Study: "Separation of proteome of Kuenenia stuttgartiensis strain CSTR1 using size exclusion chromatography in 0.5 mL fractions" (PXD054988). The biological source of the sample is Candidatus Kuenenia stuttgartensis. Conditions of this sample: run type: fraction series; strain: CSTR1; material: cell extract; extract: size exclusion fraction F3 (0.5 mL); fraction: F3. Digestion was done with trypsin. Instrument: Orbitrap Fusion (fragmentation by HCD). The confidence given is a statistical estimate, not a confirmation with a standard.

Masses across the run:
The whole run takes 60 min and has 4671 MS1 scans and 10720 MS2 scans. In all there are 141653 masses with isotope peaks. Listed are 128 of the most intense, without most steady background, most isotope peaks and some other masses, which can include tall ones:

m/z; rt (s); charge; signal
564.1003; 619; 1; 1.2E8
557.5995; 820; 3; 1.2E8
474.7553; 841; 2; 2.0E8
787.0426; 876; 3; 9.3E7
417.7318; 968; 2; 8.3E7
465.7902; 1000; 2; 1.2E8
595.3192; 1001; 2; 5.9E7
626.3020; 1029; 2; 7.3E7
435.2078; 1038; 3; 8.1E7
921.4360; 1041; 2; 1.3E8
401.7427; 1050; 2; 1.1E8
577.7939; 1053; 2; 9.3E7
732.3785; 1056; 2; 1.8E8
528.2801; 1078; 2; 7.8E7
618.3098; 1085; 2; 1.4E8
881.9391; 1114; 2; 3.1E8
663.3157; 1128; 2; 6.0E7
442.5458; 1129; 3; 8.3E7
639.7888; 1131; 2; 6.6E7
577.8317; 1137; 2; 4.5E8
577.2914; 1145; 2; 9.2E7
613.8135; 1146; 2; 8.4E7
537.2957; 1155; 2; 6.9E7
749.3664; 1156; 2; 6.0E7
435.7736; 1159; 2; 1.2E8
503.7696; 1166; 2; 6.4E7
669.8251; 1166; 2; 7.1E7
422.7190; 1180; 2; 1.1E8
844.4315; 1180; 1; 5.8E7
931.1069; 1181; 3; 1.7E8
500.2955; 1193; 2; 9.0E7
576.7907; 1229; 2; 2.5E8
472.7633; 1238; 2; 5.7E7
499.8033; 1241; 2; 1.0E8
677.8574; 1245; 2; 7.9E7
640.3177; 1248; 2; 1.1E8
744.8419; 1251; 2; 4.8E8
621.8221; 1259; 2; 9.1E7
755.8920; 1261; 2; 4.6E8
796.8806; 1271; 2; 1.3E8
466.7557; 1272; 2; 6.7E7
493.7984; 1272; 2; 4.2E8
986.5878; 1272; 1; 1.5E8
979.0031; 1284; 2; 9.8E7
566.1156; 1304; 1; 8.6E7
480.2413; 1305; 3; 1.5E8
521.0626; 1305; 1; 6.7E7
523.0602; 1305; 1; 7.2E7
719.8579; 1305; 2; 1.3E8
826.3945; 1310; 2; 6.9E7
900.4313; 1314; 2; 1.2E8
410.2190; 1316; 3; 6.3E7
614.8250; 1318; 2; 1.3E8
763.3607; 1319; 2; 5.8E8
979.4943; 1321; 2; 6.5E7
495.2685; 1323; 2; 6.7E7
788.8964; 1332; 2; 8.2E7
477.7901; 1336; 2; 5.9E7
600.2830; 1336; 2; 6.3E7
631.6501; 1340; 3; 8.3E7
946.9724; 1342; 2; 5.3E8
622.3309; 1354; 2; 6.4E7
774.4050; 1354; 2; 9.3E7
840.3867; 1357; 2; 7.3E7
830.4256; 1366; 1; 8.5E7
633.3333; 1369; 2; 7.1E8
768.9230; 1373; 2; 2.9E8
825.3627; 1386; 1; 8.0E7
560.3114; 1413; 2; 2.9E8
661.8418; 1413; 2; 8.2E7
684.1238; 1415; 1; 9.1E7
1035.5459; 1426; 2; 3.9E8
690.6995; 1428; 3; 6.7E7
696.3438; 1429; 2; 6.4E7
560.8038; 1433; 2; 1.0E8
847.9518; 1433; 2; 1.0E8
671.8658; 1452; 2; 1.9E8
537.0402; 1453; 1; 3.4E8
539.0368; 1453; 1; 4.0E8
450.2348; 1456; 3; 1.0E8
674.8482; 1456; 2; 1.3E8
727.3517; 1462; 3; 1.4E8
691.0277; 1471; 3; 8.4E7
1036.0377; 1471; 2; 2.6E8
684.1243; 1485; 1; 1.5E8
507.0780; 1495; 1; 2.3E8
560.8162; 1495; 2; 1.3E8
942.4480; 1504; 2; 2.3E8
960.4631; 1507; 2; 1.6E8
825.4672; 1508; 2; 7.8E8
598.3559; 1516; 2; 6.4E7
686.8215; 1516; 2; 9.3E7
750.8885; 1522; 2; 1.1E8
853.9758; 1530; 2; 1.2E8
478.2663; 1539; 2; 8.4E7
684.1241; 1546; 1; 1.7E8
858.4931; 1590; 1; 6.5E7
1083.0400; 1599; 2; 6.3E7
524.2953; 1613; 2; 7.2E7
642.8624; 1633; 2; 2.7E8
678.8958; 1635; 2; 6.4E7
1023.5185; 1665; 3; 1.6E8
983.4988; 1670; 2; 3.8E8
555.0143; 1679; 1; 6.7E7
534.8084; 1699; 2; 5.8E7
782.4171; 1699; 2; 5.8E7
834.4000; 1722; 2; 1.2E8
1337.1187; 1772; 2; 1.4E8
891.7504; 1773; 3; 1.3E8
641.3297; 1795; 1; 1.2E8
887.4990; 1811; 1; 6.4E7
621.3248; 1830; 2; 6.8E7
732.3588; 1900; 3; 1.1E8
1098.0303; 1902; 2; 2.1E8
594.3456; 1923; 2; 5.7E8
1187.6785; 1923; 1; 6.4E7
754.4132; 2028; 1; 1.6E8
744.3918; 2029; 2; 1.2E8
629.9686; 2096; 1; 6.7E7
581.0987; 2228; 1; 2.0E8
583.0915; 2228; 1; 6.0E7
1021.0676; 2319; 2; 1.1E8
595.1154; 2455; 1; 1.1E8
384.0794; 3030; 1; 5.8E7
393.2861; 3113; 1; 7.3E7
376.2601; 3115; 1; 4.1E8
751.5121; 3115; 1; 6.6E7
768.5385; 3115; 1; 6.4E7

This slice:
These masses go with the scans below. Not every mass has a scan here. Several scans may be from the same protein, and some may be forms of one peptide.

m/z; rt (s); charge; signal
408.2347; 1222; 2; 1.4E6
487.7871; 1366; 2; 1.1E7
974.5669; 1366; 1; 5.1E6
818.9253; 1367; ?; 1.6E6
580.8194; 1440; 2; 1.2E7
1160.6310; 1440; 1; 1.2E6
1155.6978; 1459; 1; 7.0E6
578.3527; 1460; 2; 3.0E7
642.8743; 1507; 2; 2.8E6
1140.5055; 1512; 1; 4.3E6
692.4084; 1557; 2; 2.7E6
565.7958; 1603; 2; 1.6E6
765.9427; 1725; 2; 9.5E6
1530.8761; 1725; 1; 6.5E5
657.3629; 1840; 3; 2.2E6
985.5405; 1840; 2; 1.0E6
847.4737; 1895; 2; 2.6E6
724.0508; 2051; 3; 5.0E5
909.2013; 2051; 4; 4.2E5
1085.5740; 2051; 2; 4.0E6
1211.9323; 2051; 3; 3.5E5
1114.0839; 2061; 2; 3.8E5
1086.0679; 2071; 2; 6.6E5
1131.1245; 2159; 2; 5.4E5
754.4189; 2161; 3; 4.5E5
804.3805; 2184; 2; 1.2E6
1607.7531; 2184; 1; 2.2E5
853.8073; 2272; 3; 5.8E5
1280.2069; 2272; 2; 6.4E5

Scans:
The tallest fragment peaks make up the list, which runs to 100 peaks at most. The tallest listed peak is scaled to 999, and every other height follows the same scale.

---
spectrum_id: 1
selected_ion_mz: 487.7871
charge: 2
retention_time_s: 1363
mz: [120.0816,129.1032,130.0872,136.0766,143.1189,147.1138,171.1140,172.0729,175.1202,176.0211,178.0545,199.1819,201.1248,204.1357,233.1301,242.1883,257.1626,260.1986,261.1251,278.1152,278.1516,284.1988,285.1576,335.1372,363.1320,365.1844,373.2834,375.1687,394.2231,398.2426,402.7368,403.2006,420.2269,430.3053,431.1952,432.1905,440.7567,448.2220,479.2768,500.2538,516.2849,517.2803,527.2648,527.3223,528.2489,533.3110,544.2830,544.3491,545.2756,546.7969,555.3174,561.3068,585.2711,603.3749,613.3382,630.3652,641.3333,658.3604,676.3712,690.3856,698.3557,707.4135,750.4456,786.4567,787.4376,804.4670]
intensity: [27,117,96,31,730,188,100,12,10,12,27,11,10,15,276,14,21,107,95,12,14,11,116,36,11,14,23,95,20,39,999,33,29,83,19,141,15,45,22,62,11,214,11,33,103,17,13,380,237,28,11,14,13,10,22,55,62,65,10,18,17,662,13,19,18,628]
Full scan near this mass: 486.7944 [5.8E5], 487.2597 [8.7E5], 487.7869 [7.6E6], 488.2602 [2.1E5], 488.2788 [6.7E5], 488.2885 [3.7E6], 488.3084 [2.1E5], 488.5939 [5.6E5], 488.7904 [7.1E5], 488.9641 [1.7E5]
Fragment annotation: y1 at 147.1138; y2 at 260.1986; y3 at 373.2834; y4 at 430.3053; y5 at 544.3491; y6 at 707.4135; y7 at 804.4670; y7++ at 402.7368; b2 at 171.1140; b5 at 545.2756; y1-H2O at 129.1032; y1-NH3 at 130.0872; y2-H2O at 242.1883; y5-NH3 at 527.3223; y6-NH3 at 690.3856; y7-NH3 at 787.4376; y7-NH3++ at 394.2231; b5-H2O at 527.2648; b5-NH3 at 528.2489; b6-NH3 at 585.2711; b7-NH3 at 698.3557; a2 at 143.1189; a5 at 517.2803; precursor-NH3++ at 479.2768; int NG at 172.0729; int PY-CO at 233.1301; int PY at 261.1251; int YN at 278.1152; int GLI at 284.1988; int NGL at 285.1576; int YNG at 335.1372; int PYN at 375.1687; int NGLI at 398.2426; int PYNG at 432.1905; int YNGL at 448.2220; int PYNGLI at 658.3604; immonium Y at 136.0766
Best hit: GIPYNGLIK
Confidence: 99%
Other candidates: none close

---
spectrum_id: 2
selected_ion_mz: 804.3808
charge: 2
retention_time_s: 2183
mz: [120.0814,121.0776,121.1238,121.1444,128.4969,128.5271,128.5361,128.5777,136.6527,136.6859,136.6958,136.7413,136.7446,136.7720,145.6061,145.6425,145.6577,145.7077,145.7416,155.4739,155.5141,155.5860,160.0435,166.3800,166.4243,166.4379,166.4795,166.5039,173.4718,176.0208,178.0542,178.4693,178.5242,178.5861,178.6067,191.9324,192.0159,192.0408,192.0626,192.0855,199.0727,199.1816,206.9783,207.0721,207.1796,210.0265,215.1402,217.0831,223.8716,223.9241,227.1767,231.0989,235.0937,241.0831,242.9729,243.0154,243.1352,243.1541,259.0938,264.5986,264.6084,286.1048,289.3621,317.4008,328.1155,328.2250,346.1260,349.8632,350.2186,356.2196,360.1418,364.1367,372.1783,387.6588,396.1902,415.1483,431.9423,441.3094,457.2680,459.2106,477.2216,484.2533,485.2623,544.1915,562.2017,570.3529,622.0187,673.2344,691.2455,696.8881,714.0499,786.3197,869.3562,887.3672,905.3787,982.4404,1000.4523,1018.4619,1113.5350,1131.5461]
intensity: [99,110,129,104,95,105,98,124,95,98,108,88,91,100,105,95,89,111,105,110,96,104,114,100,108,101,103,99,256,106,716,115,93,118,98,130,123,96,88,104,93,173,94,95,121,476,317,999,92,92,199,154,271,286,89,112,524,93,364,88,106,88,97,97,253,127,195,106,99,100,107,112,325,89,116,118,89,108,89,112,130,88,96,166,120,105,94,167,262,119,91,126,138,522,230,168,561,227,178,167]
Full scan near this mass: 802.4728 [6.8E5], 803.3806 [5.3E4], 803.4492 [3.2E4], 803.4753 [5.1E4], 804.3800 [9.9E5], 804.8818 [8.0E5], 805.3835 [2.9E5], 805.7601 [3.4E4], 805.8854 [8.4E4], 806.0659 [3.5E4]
Fragment annotation: y2 at 235.0937; y3 at 364.1367; y4 at 477.2216; b5 at 562.2017; b6 at 691.2455; b8 at 905.3787; b9 at 1018.4619; b10 at 1131.5461; y2-H2O at 217.0831; y3-H2O at 346.1260; y4-H2O at 459.2106; b3-H2O at 286.1048; b4-H2O at 415.1483; b5-H2O at 544.1915; b6-H2O at 673.2344; b7-H2O at 786.3197; b8-H2O at 887.3672; b9-H2O at 1000.4523; b10-H2O at 1113.5350; int LTL at 328.2250; int ILE at 356.2196; int TEE at 360.1418; int EEL at 372.1783; int LTLI at 441.3094; int ELTL at 457.2680; int ILEE at 485.2623
Best hit: SDTEEELTLILEES
Confidence: 99%
Other candidates: none close

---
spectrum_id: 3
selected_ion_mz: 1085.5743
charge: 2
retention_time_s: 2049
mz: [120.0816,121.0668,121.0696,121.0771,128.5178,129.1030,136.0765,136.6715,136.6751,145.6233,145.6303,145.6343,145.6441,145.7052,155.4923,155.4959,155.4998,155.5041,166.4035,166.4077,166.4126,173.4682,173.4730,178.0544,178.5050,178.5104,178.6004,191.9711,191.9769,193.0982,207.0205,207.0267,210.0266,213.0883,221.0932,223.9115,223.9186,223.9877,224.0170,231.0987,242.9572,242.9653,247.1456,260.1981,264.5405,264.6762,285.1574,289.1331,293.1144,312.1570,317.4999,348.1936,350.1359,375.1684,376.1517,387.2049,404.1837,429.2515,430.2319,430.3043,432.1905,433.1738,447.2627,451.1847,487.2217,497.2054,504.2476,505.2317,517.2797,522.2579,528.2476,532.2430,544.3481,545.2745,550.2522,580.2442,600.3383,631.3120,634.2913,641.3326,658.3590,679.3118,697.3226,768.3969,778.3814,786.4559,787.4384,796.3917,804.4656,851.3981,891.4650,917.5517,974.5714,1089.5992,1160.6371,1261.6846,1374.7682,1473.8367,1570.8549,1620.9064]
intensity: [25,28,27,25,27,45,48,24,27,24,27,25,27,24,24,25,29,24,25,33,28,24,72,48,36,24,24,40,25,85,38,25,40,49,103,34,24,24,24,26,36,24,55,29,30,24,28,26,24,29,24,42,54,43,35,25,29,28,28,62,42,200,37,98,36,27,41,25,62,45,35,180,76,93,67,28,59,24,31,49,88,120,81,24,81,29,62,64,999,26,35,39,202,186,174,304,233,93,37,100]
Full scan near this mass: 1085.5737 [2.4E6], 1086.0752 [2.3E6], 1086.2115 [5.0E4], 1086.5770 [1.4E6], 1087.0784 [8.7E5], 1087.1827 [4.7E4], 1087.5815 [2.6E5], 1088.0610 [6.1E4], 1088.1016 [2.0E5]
Relative to scan 1, the neutral mass is about 1195.57 Da heavier. Shared peaks include that scan's y2, y4, y5 and y7.
Fragment annotation: y2 at 260.1981; y4 at 430.3043; y5 at 544.3481; y7 at 804.4656; y8 at 917.5517; y9 at 974.5714; y10 at 1089.5992; y11 at 1160.6371; y12 at 1261.6846; y13 at 1374.7682; y14 at 1473.8367; y15 at 1620.9064; b2 at 221.0932; b3 at 350.1359; b4 at 451.1847; b5 at 550.2522; b6 at 697.3226; b7 at 796.3917; y1-H2O at 129.1030; y7-NH3 at 787.4384; b4-H2O at 433.1738; b5-H2O at 532.2430; b6-H2O at 679.3118; b7-H2O at 778.3814; b8-H2O at 891.4650; a2 at 193.0982; a5 at 522.2579; a7 at 768.3969; int ET-H2O at 213.0883; int ET at 231.0987; int VF at 247.1456; int NGL at 285.1574; int YE at 293.1144; int TVF at 348.1936; int PYN at 375.1684; int PYNG at 432.1905; int TVFV at 447.2627; int PYNGL at 545.2745; int PYNGLI at 658.3590; immonium F at 120.0816; immonium Y at 136.0765
Best hit: GYETVFVITADGIPYNGLIK
Confidence: 99%
Other candidates: none close

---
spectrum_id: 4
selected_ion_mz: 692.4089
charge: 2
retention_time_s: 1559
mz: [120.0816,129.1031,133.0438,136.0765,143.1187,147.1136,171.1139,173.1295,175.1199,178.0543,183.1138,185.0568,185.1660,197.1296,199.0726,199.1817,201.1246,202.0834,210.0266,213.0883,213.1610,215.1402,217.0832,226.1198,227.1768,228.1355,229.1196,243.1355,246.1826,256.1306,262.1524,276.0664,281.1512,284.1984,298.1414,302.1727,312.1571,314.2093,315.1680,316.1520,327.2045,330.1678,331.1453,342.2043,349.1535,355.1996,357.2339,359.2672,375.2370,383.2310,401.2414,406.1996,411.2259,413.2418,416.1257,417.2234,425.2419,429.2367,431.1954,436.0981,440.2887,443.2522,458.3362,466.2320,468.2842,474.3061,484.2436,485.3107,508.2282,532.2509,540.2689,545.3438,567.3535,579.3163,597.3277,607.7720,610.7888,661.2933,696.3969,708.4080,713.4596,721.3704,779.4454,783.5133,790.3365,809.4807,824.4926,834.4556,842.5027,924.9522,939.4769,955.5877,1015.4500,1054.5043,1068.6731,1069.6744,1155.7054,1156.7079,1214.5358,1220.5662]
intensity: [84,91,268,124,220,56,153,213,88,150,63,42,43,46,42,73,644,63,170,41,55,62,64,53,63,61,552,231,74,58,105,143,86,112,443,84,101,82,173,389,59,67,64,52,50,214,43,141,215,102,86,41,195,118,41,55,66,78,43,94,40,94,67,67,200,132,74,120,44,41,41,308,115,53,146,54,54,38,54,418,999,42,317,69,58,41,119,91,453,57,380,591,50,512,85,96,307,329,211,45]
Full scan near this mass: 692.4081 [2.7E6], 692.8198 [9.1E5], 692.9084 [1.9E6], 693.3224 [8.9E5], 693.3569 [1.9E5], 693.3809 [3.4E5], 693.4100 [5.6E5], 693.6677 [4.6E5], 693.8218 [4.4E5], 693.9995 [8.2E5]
Fragment annotation: y1 at 147.1136; y2 at 246.1826; y3 at 359.2672; y4 at 458.3362; y7 at 713.4596; y7++ at 357.2339; y8 at 842.5027; y9 at 955.5877; y10 at 1068.6731; y11 at 1155.7054; b2 at 229.1196; b3 at 316.1520; b4 at 429.2367; y1-H2O at 129.1031; y8-H2O at 824.4926; y8-NH3++ at 413.2418; b3-H2O at 298.1414; b4-H2O at 411.2259; a2 at 201.1246; a4 at 401.2414; int PSA at 256.1306; int AVI at 284.1984; int ESI-H2O at 312.1571; int SIL at 314.2093; int ESI at 330.1678; int PSAV at 355.1996; int ESIL at 443.2522; int PSAVI at 468.2842; int PSAVIV at 567.3535; y10 M+1 at 1069.6744; y11 M+1 at 1156.7079
Best hit: VESILEPSAVIVK
Confidence: 99%
Other candidates: none close

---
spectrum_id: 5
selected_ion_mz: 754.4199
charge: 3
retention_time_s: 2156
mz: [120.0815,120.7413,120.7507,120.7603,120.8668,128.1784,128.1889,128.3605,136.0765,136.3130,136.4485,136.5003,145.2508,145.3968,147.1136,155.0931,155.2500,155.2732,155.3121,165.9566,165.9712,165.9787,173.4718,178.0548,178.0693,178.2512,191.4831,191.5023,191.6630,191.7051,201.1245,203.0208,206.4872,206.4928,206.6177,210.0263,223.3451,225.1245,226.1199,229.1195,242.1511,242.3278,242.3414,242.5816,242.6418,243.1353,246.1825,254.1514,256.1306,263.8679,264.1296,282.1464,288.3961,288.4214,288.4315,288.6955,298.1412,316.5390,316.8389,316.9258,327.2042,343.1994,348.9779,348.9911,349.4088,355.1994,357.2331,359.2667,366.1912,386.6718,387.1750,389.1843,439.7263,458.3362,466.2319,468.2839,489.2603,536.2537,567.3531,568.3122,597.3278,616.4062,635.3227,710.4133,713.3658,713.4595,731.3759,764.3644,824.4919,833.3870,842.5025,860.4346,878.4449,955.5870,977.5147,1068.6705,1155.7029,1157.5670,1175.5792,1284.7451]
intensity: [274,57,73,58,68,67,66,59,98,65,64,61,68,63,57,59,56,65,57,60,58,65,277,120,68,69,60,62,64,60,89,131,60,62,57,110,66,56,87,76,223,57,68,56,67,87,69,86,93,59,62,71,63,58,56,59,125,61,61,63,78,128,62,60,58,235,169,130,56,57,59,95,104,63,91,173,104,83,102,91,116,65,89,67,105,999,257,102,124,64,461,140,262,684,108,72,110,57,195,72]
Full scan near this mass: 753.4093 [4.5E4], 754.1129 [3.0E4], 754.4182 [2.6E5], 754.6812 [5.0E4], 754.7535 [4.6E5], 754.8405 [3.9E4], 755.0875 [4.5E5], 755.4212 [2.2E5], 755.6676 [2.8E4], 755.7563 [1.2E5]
Relative to scan 4, the neutral mass is about 877.43 Da heavier. Recurring here: that scan's y3, y4, y7, y7++, y8, y9, y10 and y11.
Fragment annotation: y1 at 147.1136; y2 at 246.1825; y3 at 359.2667; y4 at 458.3362; y6 at 616.4062; y7 at 713.4595; y7++ at 357.2331; y8 at 842.5025; y9 at 955.5870; y10 at 1068.6705; y11 at 1155.7029; y12 at 1284.7451; b2 at 242.1511; b3 at 343.1994; b5 at 568.3122; b6 at 731.3759; b7 at 878.4449; b8 at 977.5147; y8-H2O at 824.4919; b2-NH3 at 225.1245; b6-H2O at 713.3658; b7-H2O at 860.4346; b10-H2O at 1175.5792; int SI at 201.1245; int PQ at 226.1199; int VE at 229.1195; int LE at 243.1353; int PSA at 256.1306; int PSAV at 355.1994; int PQY at 389.1843; int PSAVI at 468.2839; int PQYF at 536.2537; int PSAVIV at 567.3531; int PQYFV at 635.3227; int PQYFVE at 764.3644; immonium F at 120.0815; immonium Y at 136.0765
Best hit: IQTPQYFVESILEPSAVIVK
Confidence: 99%
Other candidates: none close

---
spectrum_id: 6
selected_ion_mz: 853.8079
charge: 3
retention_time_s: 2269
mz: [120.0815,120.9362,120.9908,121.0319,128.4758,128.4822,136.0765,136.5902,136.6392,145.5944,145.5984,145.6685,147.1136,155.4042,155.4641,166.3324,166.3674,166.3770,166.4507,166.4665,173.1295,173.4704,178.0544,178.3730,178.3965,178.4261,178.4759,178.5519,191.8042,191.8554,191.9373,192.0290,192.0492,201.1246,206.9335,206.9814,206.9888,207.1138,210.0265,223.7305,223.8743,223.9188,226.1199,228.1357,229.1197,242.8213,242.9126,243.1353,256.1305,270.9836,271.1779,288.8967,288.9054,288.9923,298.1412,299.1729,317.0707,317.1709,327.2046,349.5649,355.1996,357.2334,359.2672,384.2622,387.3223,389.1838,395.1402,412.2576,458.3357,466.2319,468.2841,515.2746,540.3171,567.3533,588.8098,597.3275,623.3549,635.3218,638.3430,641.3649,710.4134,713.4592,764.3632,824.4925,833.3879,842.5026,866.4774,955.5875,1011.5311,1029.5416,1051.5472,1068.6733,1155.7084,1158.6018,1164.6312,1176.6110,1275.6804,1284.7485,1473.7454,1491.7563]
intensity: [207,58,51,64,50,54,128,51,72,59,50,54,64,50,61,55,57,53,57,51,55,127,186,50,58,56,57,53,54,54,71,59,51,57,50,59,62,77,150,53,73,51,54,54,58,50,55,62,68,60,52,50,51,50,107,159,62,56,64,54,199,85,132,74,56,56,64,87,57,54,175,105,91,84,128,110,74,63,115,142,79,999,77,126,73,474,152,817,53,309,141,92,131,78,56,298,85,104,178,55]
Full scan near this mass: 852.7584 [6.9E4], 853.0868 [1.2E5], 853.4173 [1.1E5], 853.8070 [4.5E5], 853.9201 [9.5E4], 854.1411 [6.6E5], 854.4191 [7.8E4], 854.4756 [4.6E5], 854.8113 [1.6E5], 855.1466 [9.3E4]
Compared with scan 5, the neutral mass is about 298.16 Da heavier. Recurring here: that scan's y4, y7, y7++, y8, y9, y10, y11 and y12. Shifted by that mass: scan 5's b2 to 540.3171 (b6 here), b3 to 641.3649 (b7 here), b5 to 866.4774 (b9 here), b6 to 1029.5416 (b10 here), b7 to 1176.6110 (b11 here).
Fragment annotation: y1 at 147.1136; y3 at 359.2672; y4 at 458.3357; y7 at 713.4592; y7++ at 357.2334; y8 at 842.5026; y9 at 955.5875; y10 at 1068.6733; y11 at 1155.7084; y12 at 1284.7485; b3 at 228.1357; b4 at 299.1729; b5 at 412.2576; b6 at 540.3171; b7 at 641.3649; b9 at 866.4774; b10 at 1029.5416; b11 at 1176.6110; b12 at 1275.6804; b14 at 1491.7563; y8-H2O at 824.4925; b7-H2O at 623.3549; b10-H2O at 1011.5311; b11-H2O at 1158.6018; b14-H2O at 1473.7454; a4 at 271.1779; a5 at 384.2622; int SI-CO at 173.1295; int SI at 201.1246; int PQ at 226.1199; int VE at 229.1197; int LE at 243.1353; int PSA at 256.1305; int PSAV at 355.1996; int PQY at 389.1838; int PSAVI at 468.2841; int PSAVIV at 567.3533; int PQYFV at 635.3218; int PQYFVE at 764.3632; immonium F at 120.0815; immonium Y at 136.0765
Best hit: GIGAIQTPQYFVESILEPSAVIVK
Confidence: 99%
Other candidates: none close

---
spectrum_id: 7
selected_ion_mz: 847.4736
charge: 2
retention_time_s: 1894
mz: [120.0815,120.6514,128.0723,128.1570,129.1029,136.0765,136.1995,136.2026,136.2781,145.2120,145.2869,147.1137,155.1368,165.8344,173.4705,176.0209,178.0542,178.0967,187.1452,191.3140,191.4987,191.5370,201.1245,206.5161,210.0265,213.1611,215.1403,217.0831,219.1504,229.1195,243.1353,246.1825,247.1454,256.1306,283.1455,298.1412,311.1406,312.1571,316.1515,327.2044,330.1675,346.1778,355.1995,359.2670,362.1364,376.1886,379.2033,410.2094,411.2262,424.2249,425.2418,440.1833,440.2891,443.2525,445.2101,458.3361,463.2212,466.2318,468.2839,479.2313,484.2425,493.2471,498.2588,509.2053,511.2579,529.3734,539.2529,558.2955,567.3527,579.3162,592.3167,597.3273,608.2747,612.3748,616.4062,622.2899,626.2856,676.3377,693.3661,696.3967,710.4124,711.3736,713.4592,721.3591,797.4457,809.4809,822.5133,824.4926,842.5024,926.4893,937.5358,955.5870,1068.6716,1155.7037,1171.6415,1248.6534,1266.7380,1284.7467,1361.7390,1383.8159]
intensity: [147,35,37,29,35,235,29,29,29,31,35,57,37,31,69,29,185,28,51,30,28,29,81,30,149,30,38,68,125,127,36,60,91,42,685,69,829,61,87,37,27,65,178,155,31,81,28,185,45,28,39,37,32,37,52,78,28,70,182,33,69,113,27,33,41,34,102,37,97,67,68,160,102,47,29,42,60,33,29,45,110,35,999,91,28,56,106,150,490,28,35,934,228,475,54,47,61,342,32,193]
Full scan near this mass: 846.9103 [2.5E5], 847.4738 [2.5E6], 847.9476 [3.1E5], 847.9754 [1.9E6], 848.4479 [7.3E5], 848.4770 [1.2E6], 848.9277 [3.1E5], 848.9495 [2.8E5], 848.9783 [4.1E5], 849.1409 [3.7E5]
Compared with scan 4, the neutral mass is about 310.13 Da heavier. Shared peaks include that scan's y2, y3, y4, y7, y8, y9, y10 and y11. Shifted by that mass: that scan's b2 to 539.2529 (b4 here), b3 to 626.2856 (b5 here).
Fragment annotation: y1 at 147.1137; y2 at 246.1825; y3 at 359.2670; y4 at 458.3361; y5 at 529.3734; y6 at 616.4062; y7 at 713.4592; y8 at 842.5024; y9 at 955.5870; y10 at 1068.6716; y11 at 1155.7037; y12 at 1284.7467; y13 at 1383.8159; b2 at 311.1406; b3 at 410.2094; b4 at 539.2529; b5 at 626.2856; y1-H2O at 129.1029; y8-H2O at 824.4926; y12-H2O at 1266.7380; b5-H2O at 608.2747; b6-H2O at 721.3591; a2 at 283.1455; a4 at 511.2579; int SI at 201.1245; int VI at 213.1611; int LE-CO at 215.1403; int ES at 217.0831; int FV-CO at 219.1504; int VE at 229.1195; int LE at 243.1353; int FV at 247.1454; int PSA at 256.1306; int VES-H2O at 298.1412; int ESI-H2O at 312.1571; int VES at 316.1515; int ESI at 330.1675; int PSAV at 355.1995; int FVE at 376.1886; int ESIL at 443.2525; int FVES at 463.2212; int PSAVI at 468.2839; int PSAVIV at 567.3527; immonium F at 120.0815; immonium Y at 136.0765
Best hit: YFVESILEPSAVIVK
Confidence: 99%
Other candidates: none close

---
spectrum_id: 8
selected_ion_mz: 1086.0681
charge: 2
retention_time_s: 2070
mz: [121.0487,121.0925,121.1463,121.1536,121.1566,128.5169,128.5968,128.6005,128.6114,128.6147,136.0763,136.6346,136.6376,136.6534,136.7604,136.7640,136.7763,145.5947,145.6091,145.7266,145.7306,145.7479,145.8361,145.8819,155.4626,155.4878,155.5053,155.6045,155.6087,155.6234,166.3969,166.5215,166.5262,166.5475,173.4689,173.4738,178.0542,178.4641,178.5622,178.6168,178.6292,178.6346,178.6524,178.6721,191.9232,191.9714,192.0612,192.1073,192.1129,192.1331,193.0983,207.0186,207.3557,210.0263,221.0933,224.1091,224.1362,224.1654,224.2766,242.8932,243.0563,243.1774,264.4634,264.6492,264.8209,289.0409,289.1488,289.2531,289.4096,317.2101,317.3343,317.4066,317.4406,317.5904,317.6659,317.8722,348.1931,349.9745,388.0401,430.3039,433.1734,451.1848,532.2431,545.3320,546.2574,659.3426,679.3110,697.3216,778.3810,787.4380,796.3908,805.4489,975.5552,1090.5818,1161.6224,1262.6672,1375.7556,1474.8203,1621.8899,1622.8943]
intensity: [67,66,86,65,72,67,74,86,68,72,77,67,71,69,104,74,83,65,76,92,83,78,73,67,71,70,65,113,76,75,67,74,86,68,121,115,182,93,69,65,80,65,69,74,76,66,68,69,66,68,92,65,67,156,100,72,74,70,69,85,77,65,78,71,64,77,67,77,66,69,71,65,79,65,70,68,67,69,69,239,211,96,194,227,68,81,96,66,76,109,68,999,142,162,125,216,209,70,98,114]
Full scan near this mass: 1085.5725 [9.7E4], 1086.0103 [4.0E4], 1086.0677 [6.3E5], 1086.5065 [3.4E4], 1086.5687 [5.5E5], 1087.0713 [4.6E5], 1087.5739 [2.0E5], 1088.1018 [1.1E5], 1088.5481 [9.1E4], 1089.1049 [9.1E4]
Relative to scan 3, this peptide measures about 0.99 Da heavier. Recurring here: scan 3's b2, b4, b6, b7 and y4. Moved by the same mass: scan 3's y5 to 545.3320, y7 to 805.4489, y9 to 975.5552, y10 to 1090.5818, y11 to 1161.6224.
Fragment annotation: y4 at 430.3039; y5 at 545.3320; y7 at 805.4489; y9 at 975.5552; y10 at 1090.5818; y11 at 1161.6224; y12 at 1262.6672; y13 at 1375.7556; y14 at 1474.8203; y15 at 1621.8899; b2 at 221.0933; b4 at 451.1848; b6 at 697.3216; b7 at 796.3908; b4-H2O at 433.1734; b5-H2O at 532.2431; b6-H2O at 679.3110; b7-H2O at 778.3810; a2 at 193.0983; int TVF at 348.1931; int PYN[Deamidated]GL at 546.2574; int PYN[Deamidated]GLI at 659.3426; immonium Y at 136.0763; y15 M+1 at 1622.8943
Best hit: GYETVFVITADGIPYN[Deamidated]GLIK
Confidence: 99%
Other candidates: none close

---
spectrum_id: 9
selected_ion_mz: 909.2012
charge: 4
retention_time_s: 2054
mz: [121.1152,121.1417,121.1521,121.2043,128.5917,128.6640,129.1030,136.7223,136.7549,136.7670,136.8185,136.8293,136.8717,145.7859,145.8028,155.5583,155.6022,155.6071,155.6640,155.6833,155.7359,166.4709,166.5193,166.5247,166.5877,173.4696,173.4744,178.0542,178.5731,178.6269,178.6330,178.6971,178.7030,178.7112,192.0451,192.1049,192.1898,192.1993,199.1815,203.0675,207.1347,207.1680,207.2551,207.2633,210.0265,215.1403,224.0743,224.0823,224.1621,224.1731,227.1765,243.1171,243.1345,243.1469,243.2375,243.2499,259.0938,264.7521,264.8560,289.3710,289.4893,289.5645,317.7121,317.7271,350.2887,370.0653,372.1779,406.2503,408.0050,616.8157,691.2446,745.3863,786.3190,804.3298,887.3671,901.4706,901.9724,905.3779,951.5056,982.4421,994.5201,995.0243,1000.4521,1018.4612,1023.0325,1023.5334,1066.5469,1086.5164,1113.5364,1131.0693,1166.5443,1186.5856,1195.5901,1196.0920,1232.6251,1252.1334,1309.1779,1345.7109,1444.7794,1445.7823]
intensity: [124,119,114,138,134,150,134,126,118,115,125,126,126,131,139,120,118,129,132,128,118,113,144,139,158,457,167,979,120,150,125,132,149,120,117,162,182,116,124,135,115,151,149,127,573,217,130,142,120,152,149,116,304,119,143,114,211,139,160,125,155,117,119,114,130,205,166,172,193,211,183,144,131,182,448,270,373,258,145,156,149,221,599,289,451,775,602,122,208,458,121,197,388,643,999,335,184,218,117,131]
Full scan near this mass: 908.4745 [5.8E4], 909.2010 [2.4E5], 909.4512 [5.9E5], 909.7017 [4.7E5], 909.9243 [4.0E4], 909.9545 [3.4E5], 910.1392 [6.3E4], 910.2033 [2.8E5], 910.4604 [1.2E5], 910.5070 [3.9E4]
Relative to scan 2, the neutral mass is about 2026.03 Da heavier. Shared peaks include that scan's b6, b8 and b9.
Fragment annotation: y3 at 406.2503; y10 at 1232.6251; y10++ at 616.8157; y11 at 1345.7109; y12 at 1444.7794; y15++ at 901.4706; y17++ at 994.5201; y18++ at 1023.0325; y19++ at 1066.5469; y20++ at 1131.0693; y21++ at 1195.5901; y22++ at 1252.1334; b2 at 203.0675; b6 at 691.2446; b7 at 804.3298; b8 at 905.3779; b9 at 1018.4612; y1-H2O at 129.1030; y21-H2O++ at 1186.5856; b7-H2O at 786.3190; b8-H2O at 887.3671; b9-H2O at 1000.4521; b10-H2O at 1113.5364; int EEL at 372.1779; y15++ M+1 at 901.9724; y17++ M+1 at 995.0243; y18++ M+1 at 1023.5334; y21++ M+1 at 1196.0920; y12 M+1 at 1445.7823
Best hit: SDTEEELTLILEESGSVEEVVIPKDEIEDMKK
Confidence: 99%
Other candidates: none close

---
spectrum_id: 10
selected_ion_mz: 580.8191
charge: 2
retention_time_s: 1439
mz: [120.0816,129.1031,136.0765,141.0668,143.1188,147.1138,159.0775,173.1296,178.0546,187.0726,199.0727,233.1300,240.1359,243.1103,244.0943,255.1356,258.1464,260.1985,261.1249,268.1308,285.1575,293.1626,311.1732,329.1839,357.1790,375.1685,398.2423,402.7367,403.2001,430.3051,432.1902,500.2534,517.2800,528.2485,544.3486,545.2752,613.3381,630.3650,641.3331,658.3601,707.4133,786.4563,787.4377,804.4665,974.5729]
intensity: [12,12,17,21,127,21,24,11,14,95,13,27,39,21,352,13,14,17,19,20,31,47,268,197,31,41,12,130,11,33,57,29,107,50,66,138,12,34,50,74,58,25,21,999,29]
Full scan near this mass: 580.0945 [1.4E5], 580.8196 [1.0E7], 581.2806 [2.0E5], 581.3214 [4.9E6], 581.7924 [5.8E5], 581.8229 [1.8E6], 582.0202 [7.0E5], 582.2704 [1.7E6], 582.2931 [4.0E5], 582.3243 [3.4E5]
Relative to scan 1, the neutral mass is about 186.06 Da heavier. Recurring here: that scan's y1, y2, y4, y5, y6, y7 and y7++. Moved by the same mass: scan 1's b2 to 357.1790 (b4 here).
Fragment annotation: y1 at 147.1138; y2 at 260.1985; y4 at 430.3051; y5 at 544.3486; y6 at 707.4133; y7 at 804.4665; y7++ at 402.7367; y9 at 974.5729; b2 at 187.0726; b3 at 244.0943; b4 at 357.1790; y1-H2O at 129.1031; y7-NH3 at 787.4377; a2 at 159.0775; a4 at 329.1839; int PY-CO at 233.1300; int PY at 261.1249; int NGL at 285.1575; int PYN at 375.1685; int NGLI at 398.2423; int PYNG at 432.1902; int PYNGL at 545.2752; int PYNGLI at 658.3601; immonium Y at 136.0765
Best hit: ADGIPYNGLIK
Confidence: 99%
Other candidates: none close

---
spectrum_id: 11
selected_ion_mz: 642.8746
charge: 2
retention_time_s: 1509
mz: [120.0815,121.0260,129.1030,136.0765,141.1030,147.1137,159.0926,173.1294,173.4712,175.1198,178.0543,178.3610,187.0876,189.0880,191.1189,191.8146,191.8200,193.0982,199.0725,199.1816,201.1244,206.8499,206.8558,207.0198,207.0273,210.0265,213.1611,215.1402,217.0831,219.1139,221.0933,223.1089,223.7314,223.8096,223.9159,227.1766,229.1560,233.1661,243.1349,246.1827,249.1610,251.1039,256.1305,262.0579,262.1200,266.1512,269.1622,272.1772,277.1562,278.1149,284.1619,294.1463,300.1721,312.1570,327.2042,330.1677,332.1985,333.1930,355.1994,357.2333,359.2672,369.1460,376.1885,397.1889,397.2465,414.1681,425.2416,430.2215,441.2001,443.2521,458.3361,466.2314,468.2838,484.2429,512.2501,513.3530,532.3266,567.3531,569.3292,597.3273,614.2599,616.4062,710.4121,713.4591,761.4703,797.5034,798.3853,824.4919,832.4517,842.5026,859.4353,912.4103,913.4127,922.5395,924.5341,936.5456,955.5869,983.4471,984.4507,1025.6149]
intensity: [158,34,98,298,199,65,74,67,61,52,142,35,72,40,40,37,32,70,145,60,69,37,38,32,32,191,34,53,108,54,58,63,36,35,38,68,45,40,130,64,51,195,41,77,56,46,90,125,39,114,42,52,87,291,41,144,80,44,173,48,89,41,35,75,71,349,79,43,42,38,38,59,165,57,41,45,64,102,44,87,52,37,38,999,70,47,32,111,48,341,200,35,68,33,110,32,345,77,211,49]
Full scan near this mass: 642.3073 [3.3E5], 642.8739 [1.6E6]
Compared with scan 4, this peptide measures about 99.07 Da lighter. Shared peaks include that scan's y1, y2, y3, y4, y7, y7++, y8 and y9. Shifted by that mass: that scan's b3 to 217.0831 (b2 here), b4 to 330.1677 (b3 here).
Fragment annotation: y1 at 147.1137; y2 at 246.1827; y3 at 359.2672; y4 at 458.3361; y6 at 616.4062; y7 at 713.4591; y7++ at 357.2333; y8 at 842.5026; y9 at 955.5869; b2 at 217.0831; b3 at 330.1677; b4 at 443.2521; y1-H2O at 129.1030; y2-NH3 at 229.1560; y8-H2O at 824.4919; b2-H2O at 199.0725; b3-H2O at 312.1570; b4-H2O at 425.2416; a2 at 189.0880; int PSA at 256.1305; int PSAV at 355.1994; int PSAVI at 468.2838; int PSAVIV at 567.3531
Best hit: ESILEPSAVIVK
Confidence: 99%
Other candidates: none close

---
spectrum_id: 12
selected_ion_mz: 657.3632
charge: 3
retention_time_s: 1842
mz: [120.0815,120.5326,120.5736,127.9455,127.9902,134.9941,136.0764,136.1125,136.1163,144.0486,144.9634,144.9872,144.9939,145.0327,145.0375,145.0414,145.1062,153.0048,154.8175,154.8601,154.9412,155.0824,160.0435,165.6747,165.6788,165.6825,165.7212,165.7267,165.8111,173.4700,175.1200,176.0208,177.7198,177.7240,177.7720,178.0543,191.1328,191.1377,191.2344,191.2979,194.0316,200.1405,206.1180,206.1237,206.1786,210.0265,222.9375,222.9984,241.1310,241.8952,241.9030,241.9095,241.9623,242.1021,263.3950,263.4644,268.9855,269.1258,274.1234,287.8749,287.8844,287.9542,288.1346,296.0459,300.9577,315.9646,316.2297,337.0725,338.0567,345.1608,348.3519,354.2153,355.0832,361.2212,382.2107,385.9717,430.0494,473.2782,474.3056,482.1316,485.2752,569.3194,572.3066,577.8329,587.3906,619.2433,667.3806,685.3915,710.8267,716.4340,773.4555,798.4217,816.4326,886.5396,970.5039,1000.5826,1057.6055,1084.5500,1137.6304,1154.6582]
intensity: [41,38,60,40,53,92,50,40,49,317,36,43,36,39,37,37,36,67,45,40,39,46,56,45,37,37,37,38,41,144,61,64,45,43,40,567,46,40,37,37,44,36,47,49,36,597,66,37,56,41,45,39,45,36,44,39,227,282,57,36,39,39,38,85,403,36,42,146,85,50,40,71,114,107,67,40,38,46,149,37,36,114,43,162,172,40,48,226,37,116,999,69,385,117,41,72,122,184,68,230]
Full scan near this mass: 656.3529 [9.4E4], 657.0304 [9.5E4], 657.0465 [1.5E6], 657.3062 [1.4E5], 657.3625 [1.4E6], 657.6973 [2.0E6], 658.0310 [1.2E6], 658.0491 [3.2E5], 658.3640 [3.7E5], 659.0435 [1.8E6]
Fragment annotation: y1 at 175.1200; y3 at 361.2212; y4 at 474.3056; y5 at 587.3906; y6 at 716.4340; y7 at 773.4555; y8 at 886.5396; y9 at 1000.5826; y10 at 1057.6055; y11 at 1154.6582; y11++ at 577.8329; b4 at 485.2752; b5 at 572.3066; b6 at 685.3915; b7 at 816.4326; b9 at 970.5039; b10 at 1084.5500; y11-NH3 at 1137.6304; y11-NH3++ at 569.3194; b2-H2O++ at 120.0815; b2-NH3++ at 120.5736; b6-H2O at 667.3806; b7-H2O at 798.4217; int PGN at 269.1258; int PGNI at 382.2107
Best hit: KQEVSIMPGNIGELLSVR
Confidence: 99%
Other candidates: none close

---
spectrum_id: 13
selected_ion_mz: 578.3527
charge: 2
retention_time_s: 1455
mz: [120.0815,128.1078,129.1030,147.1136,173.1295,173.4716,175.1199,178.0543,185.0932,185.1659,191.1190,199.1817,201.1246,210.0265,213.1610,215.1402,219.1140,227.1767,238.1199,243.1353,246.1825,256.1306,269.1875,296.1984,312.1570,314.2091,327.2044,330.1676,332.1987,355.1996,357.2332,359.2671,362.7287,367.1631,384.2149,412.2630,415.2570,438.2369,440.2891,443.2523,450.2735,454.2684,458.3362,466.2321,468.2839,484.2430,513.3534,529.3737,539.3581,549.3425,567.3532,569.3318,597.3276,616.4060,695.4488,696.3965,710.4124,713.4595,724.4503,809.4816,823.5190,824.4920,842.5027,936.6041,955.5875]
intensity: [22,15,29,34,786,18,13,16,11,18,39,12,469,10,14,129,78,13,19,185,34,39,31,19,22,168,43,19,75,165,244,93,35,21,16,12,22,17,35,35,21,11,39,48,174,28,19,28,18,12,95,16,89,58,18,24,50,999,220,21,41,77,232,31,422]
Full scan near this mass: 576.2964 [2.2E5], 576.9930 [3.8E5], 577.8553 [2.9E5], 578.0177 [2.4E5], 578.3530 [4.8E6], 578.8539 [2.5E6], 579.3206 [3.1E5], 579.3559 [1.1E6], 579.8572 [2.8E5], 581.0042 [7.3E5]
Relative to scan 11, the neutral mass is about 129.04 Da lighter. Recurring here: that scan's y2, y3, y4, y6, y7, y7++, y8 and y9. Moved by the same mass: scan 11's b3 to 201.1246 (b2 here), b4 to 314.2091 (b3 here).
Fragment annotation: y1 at 147.1136; y2 at 246.1825; y3 at 359.2671; y4 at 458.3362; y5 at 529.3737; y6 at 616.4060; y7 at 713.4595; y7++ at 357.2332; y8 at 842.5027; y9 at 955.5875; b2 at 201.1246; b3 at 314.2091; b4 at 443.2523; y1-H2O at 129.1030; y7-H2O at 695.4488; y8-H2O at 824.4920; b3-H2O at 296.1984; a2 at 173.1295; a4 at 415.2570; int PS at 185.0932; int VI-CO at 185.1659; int IL-CO at 199.1817; int VI at 213.1610; int LE-CO at 215.1402; int IL at 227.1767; int PSA-H2O at 238.1199; int LE at 243.1353; int PSA at 256.1306; int PSAV at 355.1996; int PSAVI at 468.2839; int PSAVIV at 567.3532
Best hit: SILEPSAVIVK
Confidence: 99%
Other candidates: none close

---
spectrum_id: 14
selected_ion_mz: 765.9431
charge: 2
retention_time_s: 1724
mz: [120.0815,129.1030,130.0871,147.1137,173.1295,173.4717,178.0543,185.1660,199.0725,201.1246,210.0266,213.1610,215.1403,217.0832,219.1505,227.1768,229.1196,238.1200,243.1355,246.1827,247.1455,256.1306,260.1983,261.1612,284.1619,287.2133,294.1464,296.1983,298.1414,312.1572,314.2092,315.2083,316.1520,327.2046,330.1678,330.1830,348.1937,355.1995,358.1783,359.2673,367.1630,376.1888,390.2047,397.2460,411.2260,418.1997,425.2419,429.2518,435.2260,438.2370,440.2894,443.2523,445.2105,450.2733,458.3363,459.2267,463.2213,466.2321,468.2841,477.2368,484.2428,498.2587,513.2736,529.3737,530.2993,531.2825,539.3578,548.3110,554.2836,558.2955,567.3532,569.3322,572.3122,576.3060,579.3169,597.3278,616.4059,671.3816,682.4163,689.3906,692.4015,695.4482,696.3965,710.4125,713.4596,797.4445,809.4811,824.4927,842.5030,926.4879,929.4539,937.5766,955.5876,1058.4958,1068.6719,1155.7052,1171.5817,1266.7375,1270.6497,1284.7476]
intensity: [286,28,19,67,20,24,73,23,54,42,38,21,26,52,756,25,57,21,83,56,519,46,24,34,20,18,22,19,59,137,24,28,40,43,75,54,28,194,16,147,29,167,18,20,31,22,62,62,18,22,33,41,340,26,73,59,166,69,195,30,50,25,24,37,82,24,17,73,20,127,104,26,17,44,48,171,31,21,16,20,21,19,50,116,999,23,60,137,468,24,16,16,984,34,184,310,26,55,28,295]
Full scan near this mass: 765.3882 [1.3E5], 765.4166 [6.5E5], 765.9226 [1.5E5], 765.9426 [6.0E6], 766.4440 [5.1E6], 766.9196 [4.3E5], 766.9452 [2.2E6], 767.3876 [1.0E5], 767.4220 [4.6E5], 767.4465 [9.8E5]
Against scan 4, the neutral mass is about 147.07 Da heavier. Recurring here: scan 4's y2, y3, y4, y7, y8, y9, y10 and y11. Shifted by that mass: scan 4's b2 to 376.1888 (b3 here), b3 to 463.2213 (b4 here), b4 to 576.3060 (b5 here).
Fragment annotation: y1 at 147.1137; y2 at 246.1827; y3 at 359.2673; y4 at 458.3363; y5 at 529.3737; y6 at 616.4059; y7 at 713.4596; y8 at 842.5030; y9 at 955.5876; y10 at 1068.6719; y11 at 1155.7052; y12 at 1284.7476; b2 at 247.1455; b3 at 376.1888; b4 at 463.2213; b5 at 576.3060; b6 at 689.3906; y1-H2O at 129.1030; y1-NH3 at 130.0871; y7-H2O at 695.4482; y8-H2O at 824.4927; y9-H2O at 937.5766; y12-H2O at 1266.7375; b3-H2O at 358.1783; b4-H2O at 445.2105; b5-H2O at 558.2955; b6-H2O at 671.3816; a2 at 219.1505; a3 at 348.1937; a4 at 435.2260; a5 at 548.3110; int SI-CO at 173.1295; int VI-CO at 185.1660; int ES-H2O at 199.0725; int SI at 201.1246; int VI at 213.1610; int LE-CO at 215.1403; int ES at 217.0832; int IL at 227.1768; int VE at 229.1196; int PSA-H2O at 238.1200; int LE at 243.1355; int PSA at 256.1306; int SIL-H2O at 296.1983; int VES-H2O at 298.1414; int ESI-H2O at 312.1572; int SIL at 314.2092; int VES at 316.1520; int ESI at 330.1678; int PSAV at 355.1995; int ESIL at 443.2523; int PSAVI at 468.2841; int PSAVIV at 567.3532; immonium F at 120.0815
Best hit: FVESILEPSAVIVK
Confidence: 99%
Other candidates: none close

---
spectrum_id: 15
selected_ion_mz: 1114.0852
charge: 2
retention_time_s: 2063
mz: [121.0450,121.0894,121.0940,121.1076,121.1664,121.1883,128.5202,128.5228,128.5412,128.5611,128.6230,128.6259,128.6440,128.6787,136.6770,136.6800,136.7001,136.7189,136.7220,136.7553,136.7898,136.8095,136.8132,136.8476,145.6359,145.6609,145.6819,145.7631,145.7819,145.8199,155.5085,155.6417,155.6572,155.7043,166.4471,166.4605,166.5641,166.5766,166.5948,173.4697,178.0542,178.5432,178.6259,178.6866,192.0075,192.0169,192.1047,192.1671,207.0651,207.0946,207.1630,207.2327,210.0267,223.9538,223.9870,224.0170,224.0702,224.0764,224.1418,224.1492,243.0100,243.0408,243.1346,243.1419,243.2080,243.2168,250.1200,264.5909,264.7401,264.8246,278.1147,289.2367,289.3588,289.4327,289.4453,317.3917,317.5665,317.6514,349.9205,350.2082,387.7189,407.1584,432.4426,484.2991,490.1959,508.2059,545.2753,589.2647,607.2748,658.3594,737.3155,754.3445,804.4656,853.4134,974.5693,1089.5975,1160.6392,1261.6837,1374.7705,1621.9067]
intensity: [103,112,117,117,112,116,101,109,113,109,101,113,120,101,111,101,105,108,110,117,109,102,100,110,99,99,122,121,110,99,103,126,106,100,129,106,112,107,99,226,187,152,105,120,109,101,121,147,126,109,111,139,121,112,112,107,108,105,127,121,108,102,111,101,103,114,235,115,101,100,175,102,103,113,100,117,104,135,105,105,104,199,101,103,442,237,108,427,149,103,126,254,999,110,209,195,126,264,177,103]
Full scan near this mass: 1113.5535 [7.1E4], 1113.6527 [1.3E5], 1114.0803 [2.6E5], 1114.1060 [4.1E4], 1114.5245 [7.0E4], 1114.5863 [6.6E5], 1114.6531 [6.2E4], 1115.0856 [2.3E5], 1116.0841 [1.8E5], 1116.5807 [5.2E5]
Relative to scan 3, this peptide measures about 57.02 Da heavier. Shared peaks include scan 3's y7, y9, y10, y11, y12 and y13. Shifted by that mass: scan 3's b2 to 278.1147, b3 to 407.1584, b4 to 508.2059, b5 to 607.2748, b6 to 754.3445.
Fragment annotation: y7 at 804.4656; y9 at 974.5693; y10 at 1089.5975; y11 at 1160.6392; y12 at 1261.6837; y13 at 1374.7705; b2 at 278.1147; b3 at 407.1584; b4 at 508.2059; b5 at 607.2748; b6 at 754.3445; b7 at 853.4134; b4-H2O at 490.1959; b5-H2O at 589.2647; a2 at 250.1200; int PYNGL at 545.2753; int PYNGLI at 658.3594
Best hit: [Carbamidomethyl]-GYETVFVITADGIPYNGLIK
Confidence: 75%
Other candidates: something else (prob. 25%)

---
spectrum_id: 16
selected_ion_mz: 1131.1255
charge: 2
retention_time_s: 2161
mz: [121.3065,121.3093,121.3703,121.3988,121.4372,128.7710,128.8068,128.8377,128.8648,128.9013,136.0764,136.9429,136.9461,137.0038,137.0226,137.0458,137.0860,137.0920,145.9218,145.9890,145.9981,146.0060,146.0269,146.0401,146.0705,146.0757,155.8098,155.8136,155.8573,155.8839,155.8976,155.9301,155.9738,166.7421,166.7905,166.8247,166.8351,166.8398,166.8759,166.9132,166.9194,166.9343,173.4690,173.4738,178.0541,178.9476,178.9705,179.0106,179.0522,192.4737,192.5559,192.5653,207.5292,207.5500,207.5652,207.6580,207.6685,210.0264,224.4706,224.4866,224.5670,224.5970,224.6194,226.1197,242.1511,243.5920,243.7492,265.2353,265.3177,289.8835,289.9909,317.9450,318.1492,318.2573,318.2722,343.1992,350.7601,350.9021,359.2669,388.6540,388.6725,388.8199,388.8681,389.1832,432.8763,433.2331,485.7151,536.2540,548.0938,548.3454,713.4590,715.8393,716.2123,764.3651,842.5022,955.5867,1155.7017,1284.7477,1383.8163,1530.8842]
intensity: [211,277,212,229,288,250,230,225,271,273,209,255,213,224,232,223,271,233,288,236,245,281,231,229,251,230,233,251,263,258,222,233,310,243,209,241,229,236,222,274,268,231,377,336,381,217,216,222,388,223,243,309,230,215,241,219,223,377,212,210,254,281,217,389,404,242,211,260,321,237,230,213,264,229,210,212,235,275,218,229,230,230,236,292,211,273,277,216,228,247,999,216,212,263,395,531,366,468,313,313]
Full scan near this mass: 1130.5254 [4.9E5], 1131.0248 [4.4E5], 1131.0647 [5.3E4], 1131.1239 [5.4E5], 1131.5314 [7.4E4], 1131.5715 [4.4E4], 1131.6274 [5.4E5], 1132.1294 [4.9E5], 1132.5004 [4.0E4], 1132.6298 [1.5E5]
The same neutral mass as scan 5, in a different charge state and at about the same time. Recurring here: scan 5's b2, b3, y3, y7, y8, y9, y11 and y12.
Fragment annotation: y3 at 359.2669; y7 at 713.4590; y8 at 842.5022; y9 at 955.5867; y11 at 1155.7017; y12 at 1284.7477; y13 at 1383.8163; y14 at 1530.8842; b2 at 242.1511; b3 at 343.1992; immonium Y at 136.0764
Best hit: IQTPQYFVESILEPSAVIVK
Confidence: 99%
Other candidates: none close

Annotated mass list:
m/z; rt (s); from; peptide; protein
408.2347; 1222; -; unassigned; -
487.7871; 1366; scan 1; GIPYNGLIK; Hypothetical (Diheme) protein (Q1PZE6)
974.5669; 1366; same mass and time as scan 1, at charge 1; GIPYNGLIK; Hypothetical (Diheme) protein (Q1PZE6)
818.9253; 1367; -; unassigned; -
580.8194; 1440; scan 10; ADGIPYNGLIK; Hypothetical (Diheme) protein (Q1PZE6)
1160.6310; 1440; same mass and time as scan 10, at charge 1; ADGIPYNGLIK; Hypothetical (Diheme) protein (Q1PZE6)
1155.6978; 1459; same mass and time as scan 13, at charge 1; SILEPSAVIVK; Hypothetical (Diheme) protein (Q1PZE6)
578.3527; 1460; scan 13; SILEPSAVIVK; Hypothetical (Diheme) protein (Q1PZE6)
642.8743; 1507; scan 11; ESILEPSAVIVK; Hypothetical (Diheme) protein (Q1PZE6)
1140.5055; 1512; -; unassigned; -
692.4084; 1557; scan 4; VESILEPSAVIVK; Hypothetical (Diheme) protein (Q1PZE6)
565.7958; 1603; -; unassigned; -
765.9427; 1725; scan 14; FVESILEPSAVIVK; Hypothetical (Diheme) protein (Q1PZE6)
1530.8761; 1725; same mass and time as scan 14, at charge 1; FVESILEPSAVIVK; Hypothetical (Diheme) protein (Q1PZE6)
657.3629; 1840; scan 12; KQEVSIMPGNIGELLSVR; Hypothetical (Diheme) protein (Q1PZE6)
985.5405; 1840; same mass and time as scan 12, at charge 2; KQEVSIMPGNIGELLSVR; Hypothetical (Diheme) protein (Q1PZE6)
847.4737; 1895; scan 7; YFVESILEPSAVIVK; Hypothetical (Diheme) protein (Q1PZE6)
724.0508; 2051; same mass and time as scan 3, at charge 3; GYETVFVITADGIPYNGLIK; Hypothetical (Diheme) protein (Q1PZE6)
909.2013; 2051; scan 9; SDTEEELTLILEESGSVEEVVIPKDEIEDMKK; Hypothetical (Diheme) protein (Q1PZE6)
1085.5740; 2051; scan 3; GYETVFVITADGIPYNGLIK; Hypothetical (Diheme) protein (Q1PZE6)
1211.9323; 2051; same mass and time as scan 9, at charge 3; SDTEEELTLILEESGSVEEVVIPKDEIEDMKK; Hypothetical (Diheme) protein (Q1PZE6)
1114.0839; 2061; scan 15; [Carbamidomethyl]-GYETVFVITADGIPYNGLIK (uncertain); Hypothetical (Diheme) protein (Q1PZE6), if the peptide is right
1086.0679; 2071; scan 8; GYETVFVITADGIPYN[Deamidated]GLIK; Hypothetical (Diheme) protein (Q1PZE6)
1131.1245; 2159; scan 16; IQTPQYFVESILEPSAVIVK; Hypothetical (Diheme) protein (Q1PZE6)
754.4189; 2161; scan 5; IQTPQYFVESILEPSAVIVK; Hypothetical (Diheme) protein (Q1PZE6)
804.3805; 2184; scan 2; SDTEEELTLILEES; Hypothetical (Diheme) protein (Q1PZE6)
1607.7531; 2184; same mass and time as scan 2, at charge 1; SDTEEELTLILEES; Hypothetical (Diheme) protein (Q1PZE6)
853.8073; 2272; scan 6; GIGAIQTPQYFVESILEPSAVIVK; Hypothetical (Diheme) protein (Q1PZE6)
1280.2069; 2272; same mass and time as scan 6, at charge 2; GIGAIQTPQYFVESILEPSAVIVK; Hypothetical (Diheme) protein (Q1PZE6)

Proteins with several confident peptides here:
- Scans 1, 2, 3, 4, 5, 6, 7, 8, 9, 10, 11, 12, 13, 14 and 16: 13 peptides of Hypothetical (Diheme) protein (KsCSTR_07890, Q1PZE6, Kuenenia stuttgartiensis). These scans cover residues 211-303 of its 316 residues. Scan 15 may belong here too.